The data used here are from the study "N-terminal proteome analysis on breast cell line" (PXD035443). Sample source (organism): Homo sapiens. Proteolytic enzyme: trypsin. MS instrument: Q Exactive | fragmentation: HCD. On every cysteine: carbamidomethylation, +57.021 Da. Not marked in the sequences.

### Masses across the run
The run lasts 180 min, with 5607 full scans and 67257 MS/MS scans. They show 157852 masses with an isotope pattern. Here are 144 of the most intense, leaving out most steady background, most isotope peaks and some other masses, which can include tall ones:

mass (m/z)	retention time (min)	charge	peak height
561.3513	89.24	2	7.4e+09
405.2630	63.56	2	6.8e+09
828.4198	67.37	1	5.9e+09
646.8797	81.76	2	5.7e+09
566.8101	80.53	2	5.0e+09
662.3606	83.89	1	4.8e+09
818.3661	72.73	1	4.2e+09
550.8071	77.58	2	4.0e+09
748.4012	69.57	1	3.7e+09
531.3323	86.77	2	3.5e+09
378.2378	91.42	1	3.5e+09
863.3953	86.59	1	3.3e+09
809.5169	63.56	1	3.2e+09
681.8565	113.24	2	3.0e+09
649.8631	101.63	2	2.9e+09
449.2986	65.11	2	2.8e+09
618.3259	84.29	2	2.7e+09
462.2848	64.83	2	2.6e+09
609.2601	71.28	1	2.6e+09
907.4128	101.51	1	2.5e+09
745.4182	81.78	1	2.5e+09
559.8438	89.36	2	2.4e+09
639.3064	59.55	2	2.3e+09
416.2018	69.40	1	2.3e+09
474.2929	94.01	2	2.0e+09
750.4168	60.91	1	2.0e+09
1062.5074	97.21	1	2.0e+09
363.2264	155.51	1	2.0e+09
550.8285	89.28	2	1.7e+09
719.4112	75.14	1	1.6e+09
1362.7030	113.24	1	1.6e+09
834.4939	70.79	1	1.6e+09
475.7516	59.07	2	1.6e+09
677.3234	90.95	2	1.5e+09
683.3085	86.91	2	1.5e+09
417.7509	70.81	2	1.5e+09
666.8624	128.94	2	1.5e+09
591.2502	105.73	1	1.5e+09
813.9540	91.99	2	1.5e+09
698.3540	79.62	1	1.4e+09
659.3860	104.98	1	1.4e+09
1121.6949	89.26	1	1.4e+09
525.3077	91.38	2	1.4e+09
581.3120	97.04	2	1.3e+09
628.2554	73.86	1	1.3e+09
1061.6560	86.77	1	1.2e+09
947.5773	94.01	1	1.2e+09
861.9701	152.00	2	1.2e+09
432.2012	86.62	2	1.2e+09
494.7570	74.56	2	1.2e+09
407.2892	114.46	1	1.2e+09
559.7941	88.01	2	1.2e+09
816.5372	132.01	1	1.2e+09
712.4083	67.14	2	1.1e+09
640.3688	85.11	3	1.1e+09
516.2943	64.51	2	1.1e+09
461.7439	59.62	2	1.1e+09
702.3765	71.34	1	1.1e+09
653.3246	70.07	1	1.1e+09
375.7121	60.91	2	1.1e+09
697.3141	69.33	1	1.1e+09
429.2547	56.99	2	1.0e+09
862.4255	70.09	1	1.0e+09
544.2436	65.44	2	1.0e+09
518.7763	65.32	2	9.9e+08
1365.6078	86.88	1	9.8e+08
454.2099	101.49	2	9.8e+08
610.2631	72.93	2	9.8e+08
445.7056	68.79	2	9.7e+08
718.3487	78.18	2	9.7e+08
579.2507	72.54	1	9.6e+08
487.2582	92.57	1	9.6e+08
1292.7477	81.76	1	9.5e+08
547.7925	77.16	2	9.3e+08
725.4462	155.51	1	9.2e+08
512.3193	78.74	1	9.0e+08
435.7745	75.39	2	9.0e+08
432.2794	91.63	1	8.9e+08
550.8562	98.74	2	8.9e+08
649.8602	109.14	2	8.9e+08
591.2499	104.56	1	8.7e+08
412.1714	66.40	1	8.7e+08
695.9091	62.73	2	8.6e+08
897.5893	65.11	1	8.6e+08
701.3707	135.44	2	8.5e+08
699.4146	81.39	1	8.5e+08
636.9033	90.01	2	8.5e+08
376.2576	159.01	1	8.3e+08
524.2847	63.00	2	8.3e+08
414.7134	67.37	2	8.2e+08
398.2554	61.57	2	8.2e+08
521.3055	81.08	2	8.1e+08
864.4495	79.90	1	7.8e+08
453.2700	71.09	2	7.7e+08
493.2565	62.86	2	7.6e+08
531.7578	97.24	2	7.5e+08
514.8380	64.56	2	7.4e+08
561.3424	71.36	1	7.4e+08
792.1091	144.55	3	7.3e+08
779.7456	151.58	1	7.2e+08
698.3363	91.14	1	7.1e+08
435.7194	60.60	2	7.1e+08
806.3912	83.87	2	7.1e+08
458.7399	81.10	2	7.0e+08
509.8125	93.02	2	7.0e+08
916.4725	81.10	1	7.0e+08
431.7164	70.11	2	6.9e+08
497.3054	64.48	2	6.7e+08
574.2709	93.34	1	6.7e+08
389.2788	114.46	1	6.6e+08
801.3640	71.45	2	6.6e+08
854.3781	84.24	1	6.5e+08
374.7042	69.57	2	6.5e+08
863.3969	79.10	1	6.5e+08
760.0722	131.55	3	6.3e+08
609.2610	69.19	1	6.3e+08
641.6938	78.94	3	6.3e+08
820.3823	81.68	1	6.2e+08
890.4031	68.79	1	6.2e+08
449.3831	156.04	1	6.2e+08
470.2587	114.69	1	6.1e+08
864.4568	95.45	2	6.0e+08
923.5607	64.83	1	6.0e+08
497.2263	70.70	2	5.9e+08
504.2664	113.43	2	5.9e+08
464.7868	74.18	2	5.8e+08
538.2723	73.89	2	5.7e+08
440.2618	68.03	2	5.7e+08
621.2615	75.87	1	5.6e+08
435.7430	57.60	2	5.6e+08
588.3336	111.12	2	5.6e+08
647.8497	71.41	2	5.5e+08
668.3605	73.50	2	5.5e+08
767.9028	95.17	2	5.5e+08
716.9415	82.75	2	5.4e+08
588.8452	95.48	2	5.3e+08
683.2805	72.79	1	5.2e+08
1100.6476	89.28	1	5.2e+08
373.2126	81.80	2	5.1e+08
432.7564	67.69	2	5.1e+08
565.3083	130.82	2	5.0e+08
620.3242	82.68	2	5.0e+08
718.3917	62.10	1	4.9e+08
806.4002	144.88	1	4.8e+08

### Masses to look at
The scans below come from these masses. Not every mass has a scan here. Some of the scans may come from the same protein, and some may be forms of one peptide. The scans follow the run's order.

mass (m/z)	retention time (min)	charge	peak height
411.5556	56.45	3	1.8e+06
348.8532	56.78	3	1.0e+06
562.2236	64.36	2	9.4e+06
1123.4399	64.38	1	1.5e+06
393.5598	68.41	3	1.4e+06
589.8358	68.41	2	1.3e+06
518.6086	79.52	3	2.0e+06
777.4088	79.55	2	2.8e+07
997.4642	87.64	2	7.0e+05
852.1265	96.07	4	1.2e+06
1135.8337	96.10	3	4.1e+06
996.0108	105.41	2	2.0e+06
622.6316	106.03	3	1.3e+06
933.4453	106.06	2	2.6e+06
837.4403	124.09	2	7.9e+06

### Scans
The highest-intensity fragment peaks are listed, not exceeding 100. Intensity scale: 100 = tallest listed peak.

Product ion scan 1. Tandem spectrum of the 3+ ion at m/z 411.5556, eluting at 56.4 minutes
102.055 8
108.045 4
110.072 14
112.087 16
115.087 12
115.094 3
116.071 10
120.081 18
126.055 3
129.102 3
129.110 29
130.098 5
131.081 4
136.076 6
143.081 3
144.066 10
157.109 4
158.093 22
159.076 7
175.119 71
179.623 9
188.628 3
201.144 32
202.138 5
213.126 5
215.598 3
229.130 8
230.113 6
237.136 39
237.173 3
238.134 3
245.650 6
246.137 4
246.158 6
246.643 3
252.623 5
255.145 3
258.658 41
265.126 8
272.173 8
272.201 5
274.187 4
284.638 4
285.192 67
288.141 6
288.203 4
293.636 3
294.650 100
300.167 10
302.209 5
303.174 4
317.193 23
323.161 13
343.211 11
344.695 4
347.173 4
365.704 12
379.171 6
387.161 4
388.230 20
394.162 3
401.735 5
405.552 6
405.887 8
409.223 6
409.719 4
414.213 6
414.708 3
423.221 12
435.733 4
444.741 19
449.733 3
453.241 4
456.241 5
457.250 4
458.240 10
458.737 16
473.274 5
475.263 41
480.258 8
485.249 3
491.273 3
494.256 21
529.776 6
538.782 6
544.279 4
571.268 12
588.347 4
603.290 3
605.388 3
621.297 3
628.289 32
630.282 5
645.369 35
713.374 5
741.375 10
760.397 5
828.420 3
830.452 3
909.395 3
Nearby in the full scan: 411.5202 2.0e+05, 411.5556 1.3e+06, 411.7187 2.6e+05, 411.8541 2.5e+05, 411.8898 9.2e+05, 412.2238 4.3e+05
Annotation: 175.119 (y1), 274.187 (y2), 388.230 (y3), 588.347 (y5), 760.397 (y7), 538.782 (y10++), 237.136 (b4++), 323.161 (b6++), 423.221 (b8++), 529.776 (b10++), 157.109 (y1-H2O), 158.093 (y1-NH3), 456.241 (b4-NH3), 628.289 (b6-NH3), 414.213 (b8-H2O++), 414.708 (b8-NH3++), 405.552 (p-H2O+++), 405.887 (p-NH3+++), 112.087 (imm R-NH3)
Likeliest peptide: RGMKGDTVNVR
Confidence in the match: highly likely
Source protein: Outer dense fiber protein 2 (ODF2, Q5BJF6)

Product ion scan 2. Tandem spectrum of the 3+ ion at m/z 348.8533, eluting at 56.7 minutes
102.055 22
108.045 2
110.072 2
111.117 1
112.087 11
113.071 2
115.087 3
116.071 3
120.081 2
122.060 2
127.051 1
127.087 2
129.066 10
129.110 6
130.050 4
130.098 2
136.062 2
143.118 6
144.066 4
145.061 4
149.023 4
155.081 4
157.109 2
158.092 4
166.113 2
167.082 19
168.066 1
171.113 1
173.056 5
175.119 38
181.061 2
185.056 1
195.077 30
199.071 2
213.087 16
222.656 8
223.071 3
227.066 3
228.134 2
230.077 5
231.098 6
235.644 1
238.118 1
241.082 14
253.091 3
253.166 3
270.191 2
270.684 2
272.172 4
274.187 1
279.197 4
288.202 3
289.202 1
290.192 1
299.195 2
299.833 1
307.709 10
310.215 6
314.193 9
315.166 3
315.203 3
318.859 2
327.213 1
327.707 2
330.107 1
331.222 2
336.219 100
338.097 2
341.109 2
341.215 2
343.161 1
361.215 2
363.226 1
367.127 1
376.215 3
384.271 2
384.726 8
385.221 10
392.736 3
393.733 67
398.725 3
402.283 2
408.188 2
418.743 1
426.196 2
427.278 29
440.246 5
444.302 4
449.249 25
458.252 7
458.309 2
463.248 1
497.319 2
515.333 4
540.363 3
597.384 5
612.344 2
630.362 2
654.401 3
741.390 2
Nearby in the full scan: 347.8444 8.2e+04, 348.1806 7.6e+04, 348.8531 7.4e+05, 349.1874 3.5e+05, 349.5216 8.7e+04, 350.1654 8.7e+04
Annotation: 175.119 (y1), 331.222 (y2), 166.113 (y2++), 444.302 (y3), 222.656 (y3++), 279.197 (y4++), 307.709 (y5++), 336.219 (y6++), 393.733 (y7++), 458.252 (y8++), 157.109 (y1-H2O), 158.092 (y1-NH3), 314.193 (y2-NH3), 427.278 (y3-NH3), 540.363 (y4-NH3), 270.684 (y4-NH3++), 597.384 (y5-NH3), 299.195 (y5-NH3++), 654.401 (y6-NH3), 327.707 (y6-NH3++), 384.726 (y7-H2O++), 385.221 (y7-NH3++), 449.249 (y8-H2O++), 241.082 (b2-H2O), 102.055 (a1), 231.098 (a2), 143.118 (int. GI-CO), 145.061 (int. DG-CO), 171.113 (int. GI), 173.056 (int. DG), 228.134 (int. GGI), 230.077 (int. DGG), 270.191 (int. IR), 341.215 (int. GGII), 343.161 (int. DGGI), 112.087 (imm R-NH3)
Likeliest peptide: EEDGGIIRR
Confidence in the match: almost certain
Source protein: Peptidyl-prolyl cis-trans isomerase FKBP4 (FKBP4, Q02790)

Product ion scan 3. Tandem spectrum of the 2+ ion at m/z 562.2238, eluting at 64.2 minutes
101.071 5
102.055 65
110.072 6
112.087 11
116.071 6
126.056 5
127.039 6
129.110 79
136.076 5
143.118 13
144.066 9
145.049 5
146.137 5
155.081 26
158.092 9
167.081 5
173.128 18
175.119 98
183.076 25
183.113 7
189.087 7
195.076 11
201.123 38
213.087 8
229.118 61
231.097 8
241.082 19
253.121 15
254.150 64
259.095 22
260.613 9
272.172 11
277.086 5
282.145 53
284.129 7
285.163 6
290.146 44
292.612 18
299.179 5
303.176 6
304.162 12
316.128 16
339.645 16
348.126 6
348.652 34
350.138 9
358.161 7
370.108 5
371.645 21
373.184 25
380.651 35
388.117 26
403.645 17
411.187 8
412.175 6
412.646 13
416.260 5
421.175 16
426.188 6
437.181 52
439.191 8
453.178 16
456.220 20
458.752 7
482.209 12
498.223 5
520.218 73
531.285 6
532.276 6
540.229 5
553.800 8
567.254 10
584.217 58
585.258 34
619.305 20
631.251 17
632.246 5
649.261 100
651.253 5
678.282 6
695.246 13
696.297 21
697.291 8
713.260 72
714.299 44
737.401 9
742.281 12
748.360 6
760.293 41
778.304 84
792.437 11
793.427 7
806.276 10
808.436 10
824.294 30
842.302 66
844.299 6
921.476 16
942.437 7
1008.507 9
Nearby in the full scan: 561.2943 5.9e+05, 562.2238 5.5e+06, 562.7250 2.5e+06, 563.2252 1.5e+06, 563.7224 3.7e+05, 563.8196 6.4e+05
Annotation: 175.119 (y1), 290.146 (y2), 437.181 (y3), 584.217 (y4), 292.612 (y4++), 713.260 (y5), 842.302 (y6), 183.076 (b2), 282.145 (b3), 411.187 (b4), 540.229 (b5), 158.092 (y1-NH3), 373.184 (y3-CH4SO), 520.218 (y4-CH4SO), 260.613 (y4-CH4SO++), 649.261 (y5-CH4SO), 695.246 (y5-H2O), 348.126 (y5-H2O++), 778.304 (y6-CH4SO), 824.294 (y6-H2O), 412.646 (y6-H2O++), 155.081 (a2), 254.150 (a3), 358.161 (int. VEE), 101.071 (imm Q), 102.055 (imm E), 112.087 (imm R-NH3)
Likeliest peptide: (-17.03)-QAVEEM(+15.99)M(+15.99)DR
Confidence in the match: almost certain
Source protein: Shootin-1 (SHTN1, A0MZ66)

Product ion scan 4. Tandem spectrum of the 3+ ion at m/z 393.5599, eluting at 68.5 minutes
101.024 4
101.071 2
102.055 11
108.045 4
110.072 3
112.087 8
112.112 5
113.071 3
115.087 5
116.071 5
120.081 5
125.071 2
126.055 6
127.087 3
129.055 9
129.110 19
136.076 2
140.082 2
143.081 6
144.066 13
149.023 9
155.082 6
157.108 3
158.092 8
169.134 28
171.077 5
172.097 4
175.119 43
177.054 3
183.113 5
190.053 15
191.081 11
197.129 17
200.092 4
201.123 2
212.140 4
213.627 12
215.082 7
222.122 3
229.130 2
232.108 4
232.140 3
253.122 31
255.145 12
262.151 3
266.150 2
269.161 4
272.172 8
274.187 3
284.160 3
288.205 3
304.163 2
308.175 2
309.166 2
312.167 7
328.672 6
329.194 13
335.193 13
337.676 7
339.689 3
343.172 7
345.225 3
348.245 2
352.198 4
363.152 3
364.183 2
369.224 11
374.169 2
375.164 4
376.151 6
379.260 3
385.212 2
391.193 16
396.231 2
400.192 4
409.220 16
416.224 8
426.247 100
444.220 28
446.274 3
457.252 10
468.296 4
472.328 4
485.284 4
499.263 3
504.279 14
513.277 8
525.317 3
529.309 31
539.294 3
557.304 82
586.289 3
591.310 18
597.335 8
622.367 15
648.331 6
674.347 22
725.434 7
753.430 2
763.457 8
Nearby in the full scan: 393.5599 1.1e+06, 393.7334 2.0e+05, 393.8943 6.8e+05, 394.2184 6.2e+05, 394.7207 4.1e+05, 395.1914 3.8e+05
Annotation: 175.119 (y1), 272.172 (y2), 329.194 (y3), 426.247 (y4), 213.627 (y4++), 525.317 (y5), 622.367 (y6), 343.172 (b3), 444.220 (b4), 557.304 (b5), 753.430 (b7), 157.108 (y1-H2O), 158.092 (y1-NH3), 255.145 (y2-NH3), 312.167 (y3-NH3), 409.220 (y4-NH3), 539.294 (b5-H2O), 416.224 (a4), 529.309 (a5), 725.434 (a7), 102.055 (imm E), 112.087 (imm R-NH3)
Likeliest peptide: RGETLPVPGPR
Confidence in the match: almost certain
Source protein: Peroxisomal ATPase PEX6 (PEX6, Q13608)

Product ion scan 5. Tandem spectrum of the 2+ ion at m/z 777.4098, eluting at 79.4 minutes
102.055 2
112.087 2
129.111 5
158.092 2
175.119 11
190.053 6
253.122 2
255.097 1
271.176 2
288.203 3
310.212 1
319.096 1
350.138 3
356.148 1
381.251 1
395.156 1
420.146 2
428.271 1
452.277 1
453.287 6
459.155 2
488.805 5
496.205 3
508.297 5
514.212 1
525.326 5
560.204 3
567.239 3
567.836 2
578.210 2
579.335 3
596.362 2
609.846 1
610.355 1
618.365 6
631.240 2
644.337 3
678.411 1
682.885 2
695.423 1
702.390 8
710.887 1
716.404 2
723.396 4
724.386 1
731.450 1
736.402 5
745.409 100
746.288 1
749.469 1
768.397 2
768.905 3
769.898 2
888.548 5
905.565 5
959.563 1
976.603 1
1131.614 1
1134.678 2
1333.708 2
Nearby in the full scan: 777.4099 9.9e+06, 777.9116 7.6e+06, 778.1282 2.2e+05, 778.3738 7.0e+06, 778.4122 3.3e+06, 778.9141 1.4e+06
Annotation: 175.119 (y1), 428.271 (y3), 525.326 (y4), 596.362 (y5), 695.423 (y6), 905.565 (y8), 453.287 (y8++), 976.603 (y9), 488.805 (y9++), 1134.678 (y11), 567.836 (y11++), 618.365 (y12++), 682.885 (y13++), 190.053 (b1), 319.096 (b2), 420.146 (b3), 578.210 (b5), 158.092 (y1-NH3), 508.297 (y4-NH3), 579.335 (y5-NH3), 678.411 (y6-NH3), 888.548 (y8-NH3), 609.846 (y12-NH3++), 255.097 (b2-CH4SO), 459.155 (b4-H2O), 514.212 (b5-CH4SO), 560.204 (b5-H2O), 631.240 (b6-H2O), 745.409 (p-CH4SO++), 768.397 (p-H2O++), 310.212 (int. PLV), 381.251 (int. APLV), 102.055 (imm E), 112.087 (imm R-NH3), 768.905 (p-H2O++ 13C)
Likeliest peptide: (+42.01)-M(+15.99)ETGTAPLVAPPRR
Confidence in the match: almost certain
Source protein: TBC1 domain family member 10B (TBC1D10B, Q4KMP7)

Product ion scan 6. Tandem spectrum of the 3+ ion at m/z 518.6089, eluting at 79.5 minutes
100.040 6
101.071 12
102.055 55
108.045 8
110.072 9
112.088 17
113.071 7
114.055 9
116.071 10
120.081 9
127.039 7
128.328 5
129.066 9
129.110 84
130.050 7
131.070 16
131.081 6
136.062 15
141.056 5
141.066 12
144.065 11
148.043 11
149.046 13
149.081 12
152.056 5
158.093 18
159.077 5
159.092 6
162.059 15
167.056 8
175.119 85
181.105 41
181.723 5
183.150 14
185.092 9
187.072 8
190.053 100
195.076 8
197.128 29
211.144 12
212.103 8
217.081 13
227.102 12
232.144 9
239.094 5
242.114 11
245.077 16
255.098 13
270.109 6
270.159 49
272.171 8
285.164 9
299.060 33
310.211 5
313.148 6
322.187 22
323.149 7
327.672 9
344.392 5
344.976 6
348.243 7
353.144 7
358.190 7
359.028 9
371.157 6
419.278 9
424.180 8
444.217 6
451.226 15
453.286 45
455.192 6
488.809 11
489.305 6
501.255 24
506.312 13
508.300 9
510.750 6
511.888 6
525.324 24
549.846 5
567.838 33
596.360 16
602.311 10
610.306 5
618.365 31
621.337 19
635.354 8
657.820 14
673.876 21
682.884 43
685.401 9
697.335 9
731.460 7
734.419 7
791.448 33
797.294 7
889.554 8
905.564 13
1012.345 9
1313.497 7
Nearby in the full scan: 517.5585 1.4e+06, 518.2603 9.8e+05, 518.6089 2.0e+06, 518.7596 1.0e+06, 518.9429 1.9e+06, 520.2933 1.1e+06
Same neutral mass as scan 5, at another charge and at about the same time. The peaks in common include scan 5's y4, y5, y8, y8++, y9++, y11++, y12++ and y13++.
Annotation: 175.119 (y1), 525.324 (y4), 596.360 (y5), 905.564 (y8), 453.286 (y8++), 488.809 (y9++), 567.838 (y11++), 618.365 (y12++), 682.884 (y13++), 190.053 (b1), 158.093 (y1-NH3), 508.300 (y4-NH3), 673.876 (y13-H2O++), 255.098 (b2-CH4SO), 162.059 (a1), 310.211 (int. PLV), 102.055 (imm E), 112.088 (imm R-NH3)
Likeliest peptide: (+42.01)-M(+15.99)ETGTAPLVAPPRR
Confidence in the match: almost certain
Source protein: TBC1 domain family member 10B (TBC1D10B, Q4KMP7)

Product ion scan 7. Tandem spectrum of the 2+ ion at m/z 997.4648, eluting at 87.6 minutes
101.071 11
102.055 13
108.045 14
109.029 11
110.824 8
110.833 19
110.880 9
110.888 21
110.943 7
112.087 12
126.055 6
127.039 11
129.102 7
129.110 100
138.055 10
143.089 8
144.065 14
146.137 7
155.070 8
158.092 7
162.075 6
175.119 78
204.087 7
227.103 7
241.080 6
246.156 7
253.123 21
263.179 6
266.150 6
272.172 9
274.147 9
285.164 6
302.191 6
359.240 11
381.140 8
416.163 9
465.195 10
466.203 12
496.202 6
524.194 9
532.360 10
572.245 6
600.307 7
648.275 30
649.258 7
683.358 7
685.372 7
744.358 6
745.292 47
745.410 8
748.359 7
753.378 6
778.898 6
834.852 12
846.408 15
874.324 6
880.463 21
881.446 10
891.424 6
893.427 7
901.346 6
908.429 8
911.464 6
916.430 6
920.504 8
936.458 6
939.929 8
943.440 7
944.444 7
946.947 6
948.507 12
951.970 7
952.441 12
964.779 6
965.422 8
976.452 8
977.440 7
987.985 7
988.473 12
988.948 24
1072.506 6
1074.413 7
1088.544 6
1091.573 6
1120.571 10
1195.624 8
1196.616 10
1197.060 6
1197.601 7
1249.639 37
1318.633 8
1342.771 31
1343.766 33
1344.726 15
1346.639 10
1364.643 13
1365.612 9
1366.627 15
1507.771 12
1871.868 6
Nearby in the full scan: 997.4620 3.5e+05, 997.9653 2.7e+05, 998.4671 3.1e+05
Annotation: none
Likeliest peptide: unknown

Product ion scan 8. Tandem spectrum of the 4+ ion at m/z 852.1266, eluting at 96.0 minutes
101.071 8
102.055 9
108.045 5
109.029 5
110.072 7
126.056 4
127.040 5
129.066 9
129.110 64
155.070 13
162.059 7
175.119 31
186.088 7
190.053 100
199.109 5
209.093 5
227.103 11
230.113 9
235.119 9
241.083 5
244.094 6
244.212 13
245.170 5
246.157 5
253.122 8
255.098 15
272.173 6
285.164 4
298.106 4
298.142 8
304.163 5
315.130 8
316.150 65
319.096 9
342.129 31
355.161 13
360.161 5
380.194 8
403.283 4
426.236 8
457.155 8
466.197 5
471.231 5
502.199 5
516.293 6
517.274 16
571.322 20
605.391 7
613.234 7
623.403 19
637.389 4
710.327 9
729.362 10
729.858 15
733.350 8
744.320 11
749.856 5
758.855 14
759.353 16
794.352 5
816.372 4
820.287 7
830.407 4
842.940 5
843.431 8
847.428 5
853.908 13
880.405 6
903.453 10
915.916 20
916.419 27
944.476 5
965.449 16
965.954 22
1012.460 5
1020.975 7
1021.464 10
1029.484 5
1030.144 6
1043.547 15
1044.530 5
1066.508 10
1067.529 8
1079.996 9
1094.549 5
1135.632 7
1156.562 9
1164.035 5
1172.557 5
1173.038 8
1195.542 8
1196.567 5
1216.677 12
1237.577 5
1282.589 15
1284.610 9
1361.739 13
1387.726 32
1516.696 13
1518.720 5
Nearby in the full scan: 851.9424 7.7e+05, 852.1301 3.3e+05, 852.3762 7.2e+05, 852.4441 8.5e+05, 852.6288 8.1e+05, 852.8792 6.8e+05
Annotation: 175.119 (y1), 304.163 (y2), 517.274 (y4), 733.350 (y6), 903.453 (y8), 1066.508 (y9), 1195.542 (y10), 1282.589 (y11), 710.327 (y12++), 1516.696 (y13), 758.855 (y13++), 880.405 (y15++), 915.916 (y16++), 965.449 (y17++), 1029.484 (y18++), 1079.996 (y19++), 1172.557 (y21++), 190.053 (b1), 319.096 (b2), 820.287 (b6), 749.856 (y13-H2O++), 1020.975 (y18-NH3++), 1164.035 (y21-NH3++), 1284.610 (y23-H2O++), 255.098 (b2-CH4SO), 162.059 (a1), 315.130 (int. EGQ), 355.161 (int. PEQ), 502.199 (int. PEQM(+15.99)), 744.320 (int. PEQM(+15.99)LE), 101.071 (imm Q), 102.055 (imm E), 110.072 (imm H), 759.353 (y13++ 13C), 916.419 (y16++ 13C), 965.954 (y17++ 13C)
Likeliest peptide: (+42.01)-M(+15.99)EPEQM(+15.99)LEGQTQVAENPHSEYGLTDNVER
Confidence in the match: almost certain
Source protein: Protein dpy-30 homolog (DPY30, Q9C005)

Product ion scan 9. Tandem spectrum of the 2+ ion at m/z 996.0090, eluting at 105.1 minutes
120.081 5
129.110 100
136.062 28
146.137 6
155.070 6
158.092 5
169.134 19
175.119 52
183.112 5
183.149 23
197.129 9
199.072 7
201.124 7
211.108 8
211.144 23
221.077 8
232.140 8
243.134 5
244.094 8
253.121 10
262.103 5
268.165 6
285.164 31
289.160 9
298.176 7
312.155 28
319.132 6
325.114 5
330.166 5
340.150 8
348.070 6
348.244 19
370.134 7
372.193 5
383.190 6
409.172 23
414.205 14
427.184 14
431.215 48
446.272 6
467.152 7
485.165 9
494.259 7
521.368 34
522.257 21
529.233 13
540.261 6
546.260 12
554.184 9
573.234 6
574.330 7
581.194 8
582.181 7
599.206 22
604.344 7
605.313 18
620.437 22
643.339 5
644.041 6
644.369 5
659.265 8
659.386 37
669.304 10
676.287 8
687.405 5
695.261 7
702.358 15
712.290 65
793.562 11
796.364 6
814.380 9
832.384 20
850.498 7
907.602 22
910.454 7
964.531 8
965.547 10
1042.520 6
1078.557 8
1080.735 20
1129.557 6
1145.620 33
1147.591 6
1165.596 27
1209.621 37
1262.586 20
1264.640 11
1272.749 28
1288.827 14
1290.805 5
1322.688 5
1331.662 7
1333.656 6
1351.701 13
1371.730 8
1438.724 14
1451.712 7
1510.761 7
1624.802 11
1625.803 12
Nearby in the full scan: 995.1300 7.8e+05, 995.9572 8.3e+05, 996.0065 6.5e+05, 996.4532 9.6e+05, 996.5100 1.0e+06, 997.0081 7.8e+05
Annotation: 175.119 (y1), 232.140 (y2), 446.272 (y4), 574.330 (y5), 687.405 (y6), 964.531 (y8), 1078.557 (y9), 1165.596 (y10), 1351.701 (y12), 1438.724 (y13), 1624.802 (y15), 268.165 (b3), 158.092 (y1-NH3), 1147.591 (y10-H2O), 1625.803 (y15 13C)
Likeliest peptide: GLPVDASSVSNNYIQTLGR
Confidence in the match: highly likely
Source protein: Catenin delta-1 (CTNND1, O60716)

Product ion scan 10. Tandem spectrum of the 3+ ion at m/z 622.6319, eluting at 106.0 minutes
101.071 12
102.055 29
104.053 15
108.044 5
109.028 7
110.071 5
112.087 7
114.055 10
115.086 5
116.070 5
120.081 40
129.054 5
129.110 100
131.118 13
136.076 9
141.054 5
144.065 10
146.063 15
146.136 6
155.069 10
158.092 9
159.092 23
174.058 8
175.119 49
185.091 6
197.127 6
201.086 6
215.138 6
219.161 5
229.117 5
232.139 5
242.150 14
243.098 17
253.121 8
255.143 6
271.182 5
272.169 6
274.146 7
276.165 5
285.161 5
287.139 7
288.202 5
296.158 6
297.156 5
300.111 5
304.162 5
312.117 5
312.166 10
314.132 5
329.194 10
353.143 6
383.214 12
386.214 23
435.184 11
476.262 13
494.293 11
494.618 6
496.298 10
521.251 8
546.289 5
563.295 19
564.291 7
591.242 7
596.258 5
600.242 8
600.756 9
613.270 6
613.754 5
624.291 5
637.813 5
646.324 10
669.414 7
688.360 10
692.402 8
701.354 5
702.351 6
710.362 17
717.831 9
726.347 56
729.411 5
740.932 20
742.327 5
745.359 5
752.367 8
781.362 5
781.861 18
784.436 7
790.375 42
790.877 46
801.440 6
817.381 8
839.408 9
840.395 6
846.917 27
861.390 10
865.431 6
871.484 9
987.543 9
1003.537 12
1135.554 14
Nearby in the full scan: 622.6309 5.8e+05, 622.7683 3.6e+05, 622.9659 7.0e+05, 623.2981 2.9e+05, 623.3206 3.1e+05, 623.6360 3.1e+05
Annotation: 175.119 (y1), 272.169 (y2), 329.194 (y3), 476.262 (y4), 563.295 (y5), 710.362 (y6), 839.408 (y7), 1135.554 (y10), 726.347 (y12++), 790.375 (y13++), 846.917 (y14++), 174.058 (b1), 287.139 (b2), 158.092 (y1-NH3), 255.143 (y2-NH3), 312.166 (y3-NH3), 637.813 (y11-NH3++), 717.831 (y12-NH3++), 781.861 (y13-NH3++), 146.063 (a1), 297.156 (int. PAQ), 101.071 (imm Q), 102.055 (imm E), 104.053 (imm M), 112.087 (imm R-NH3), 120.081 (imm F), 790.877 (y13++ 13C)
Likeliest peptide: (+42.01)-MLQCRPAQEFSFGPR
Confidence in the match: almost certain
Source protein: Archaemetzincin-1 (AMZ1, Q400G9)

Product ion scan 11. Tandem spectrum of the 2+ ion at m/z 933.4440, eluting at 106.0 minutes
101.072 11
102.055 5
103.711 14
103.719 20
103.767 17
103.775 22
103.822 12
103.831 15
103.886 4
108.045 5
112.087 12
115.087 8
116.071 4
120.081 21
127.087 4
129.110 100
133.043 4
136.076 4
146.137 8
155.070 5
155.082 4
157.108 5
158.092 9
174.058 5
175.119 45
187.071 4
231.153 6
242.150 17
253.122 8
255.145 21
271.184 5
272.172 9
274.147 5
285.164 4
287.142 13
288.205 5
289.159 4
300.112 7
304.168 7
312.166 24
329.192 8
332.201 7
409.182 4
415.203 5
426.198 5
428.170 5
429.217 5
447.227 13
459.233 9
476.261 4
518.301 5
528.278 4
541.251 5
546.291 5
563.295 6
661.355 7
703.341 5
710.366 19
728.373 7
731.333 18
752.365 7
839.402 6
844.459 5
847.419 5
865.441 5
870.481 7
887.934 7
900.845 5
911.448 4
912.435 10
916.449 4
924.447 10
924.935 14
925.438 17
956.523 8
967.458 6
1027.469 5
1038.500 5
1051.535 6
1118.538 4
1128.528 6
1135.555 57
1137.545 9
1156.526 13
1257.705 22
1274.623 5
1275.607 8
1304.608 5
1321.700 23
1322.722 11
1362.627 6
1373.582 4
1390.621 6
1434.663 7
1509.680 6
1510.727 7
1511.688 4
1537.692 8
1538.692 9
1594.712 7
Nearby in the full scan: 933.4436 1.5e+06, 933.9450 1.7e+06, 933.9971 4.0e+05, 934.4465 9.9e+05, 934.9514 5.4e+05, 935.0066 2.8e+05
The same neutral mass as scan 10, at another charge and at about the same time. The peaks in common include that scan's y1, y2, y3, y4, y5, y6, y7 and y10.
Annotation: 175.119 (y1), 272.172 (y2), 329.192 (y3), 476.261 (y4), 563.295 (y5), 710.366 (y6), 839.402 (y7), 967.458 (y8), 1038.500 (y9), 1135.555 (y10), 174.058 (b1), 287.142 (b2), 415.203 (b3), 731.333 (b5), 1027.469 (b8), 1156.526 (b9), 1390.621 (b11), 1537.692 (b12), 1594.712 (b13), 157.108 (y1-H2O), 158.092 (y1-NH3), 255.145 (y2-NH3), 312.166 (y3-NH3), 459.233 (y4-NH3), 1118.538 (y10-NH3), 1274.623 (y11-NH3), 1434.663 (y12-NH3), 1373.582 (b11-NH3), 703.341 (a5), 1128.528 (a9), 1362.627 (a11), 924.447 (p-H2O++), 924.935 (p-NH3++), 426.198 (int. PAQE), 101.072 (imm Q), 102.055 (imm E), 112.087 (imm R-NH3), 120.081 (imm F), 133.043 (imm C(cam)), 925.438 (p-NH3++ 13C), 1538.692 (b12 13C)
Likeliest peptide: (+42.01)-MLQCRPAQEFSFGPR
Confidence in the match: almost certain
Source protein: Archaemetzincin-1 (AMZ1, Q400G9)

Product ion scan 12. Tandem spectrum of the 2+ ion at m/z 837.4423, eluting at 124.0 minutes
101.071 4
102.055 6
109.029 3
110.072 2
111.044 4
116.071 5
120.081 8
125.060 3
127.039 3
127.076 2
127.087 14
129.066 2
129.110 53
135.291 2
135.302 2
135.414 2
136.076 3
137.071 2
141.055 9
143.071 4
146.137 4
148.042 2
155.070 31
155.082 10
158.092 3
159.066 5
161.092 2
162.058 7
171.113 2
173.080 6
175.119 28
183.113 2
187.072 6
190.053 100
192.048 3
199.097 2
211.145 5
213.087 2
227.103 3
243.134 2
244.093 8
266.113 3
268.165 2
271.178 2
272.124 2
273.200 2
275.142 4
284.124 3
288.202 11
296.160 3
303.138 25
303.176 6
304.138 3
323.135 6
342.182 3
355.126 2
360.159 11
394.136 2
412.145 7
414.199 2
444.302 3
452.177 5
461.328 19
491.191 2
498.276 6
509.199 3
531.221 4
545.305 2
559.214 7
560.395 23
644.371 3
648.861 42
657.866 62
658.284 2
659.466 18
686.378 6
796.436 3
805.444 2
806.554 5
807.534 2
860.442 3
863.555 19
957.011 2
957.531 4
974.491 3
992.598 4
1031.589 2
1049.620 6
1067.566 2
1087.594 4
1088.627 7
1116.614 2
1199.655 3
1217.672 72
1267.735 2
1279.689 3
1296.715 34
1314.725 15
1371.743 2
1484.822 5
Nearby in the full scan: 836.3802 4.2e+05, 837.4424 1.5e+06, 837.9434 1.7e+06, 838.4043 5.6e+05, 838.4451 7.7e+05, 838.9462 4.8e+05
Annotation: none
Likeliest peptide: unidentified

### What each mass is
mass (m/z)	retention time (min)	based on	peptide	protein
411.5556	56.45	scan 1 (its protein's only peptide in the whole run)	RGMKGDTVNVR	ODF2 (rests on one peptide)
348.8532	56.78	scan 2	EEDGGIIRR	FKBP4
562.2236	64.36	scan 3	(-17.03)-QAVEEM(+15.99)M(+15.99)DR	SHTN1
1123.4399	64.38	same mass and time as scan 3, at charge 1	(-17.03)-QAVEEM(+15.99)M(+15.99)DR	SHTN1
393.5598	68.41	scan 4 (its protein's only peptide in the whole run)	RGETLPVPGPR	PEX6 (rests on one peptide)
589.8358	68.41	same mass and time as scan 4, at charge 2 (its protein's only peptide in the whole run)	RGETLPVPGPR	PEX6 (rests on one peptide)
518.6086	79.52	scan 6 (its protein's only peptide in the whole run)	(+42.01)-M(+15.99)ETGTAPLVAPPRR	TBC1D10B (rests on one peptide)
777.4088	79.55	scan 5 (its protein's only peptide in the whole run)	(+42.01)-M(+15.99)ETGTAPLVAPPRR	TBC1D10B (rests on one peptide)
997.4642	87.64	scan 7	no label	-
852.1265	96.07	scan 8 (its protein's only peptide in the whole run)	(+42.01)-M(+15.99)EPEQM(+15.99)LEGQTQVAENPHSEYGLTDNVER	DPY30 (rests on one peptide)
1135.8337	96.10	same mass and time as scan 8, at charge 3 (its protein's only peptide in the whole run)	(+42.01)-M(+15.99)EPEQM(+15.99)LEGQTQVAENPHSEYGLTDNVER	DPY30 (rests on one peptide)
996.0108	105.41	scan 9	GLPVDASSVSNNYIQTLGR	CTNND1
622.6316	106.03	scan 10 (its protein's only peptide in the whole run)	(+42.01)-MLQCRPAQEFSFGPR	AMZ1 (rests on one peptide)
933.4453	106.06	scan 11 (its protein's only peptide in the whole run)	(+42.01)-MLQCRPAQEFSFGPR	AMZ1 (rests on one peptide)
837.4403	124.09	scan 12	no label	-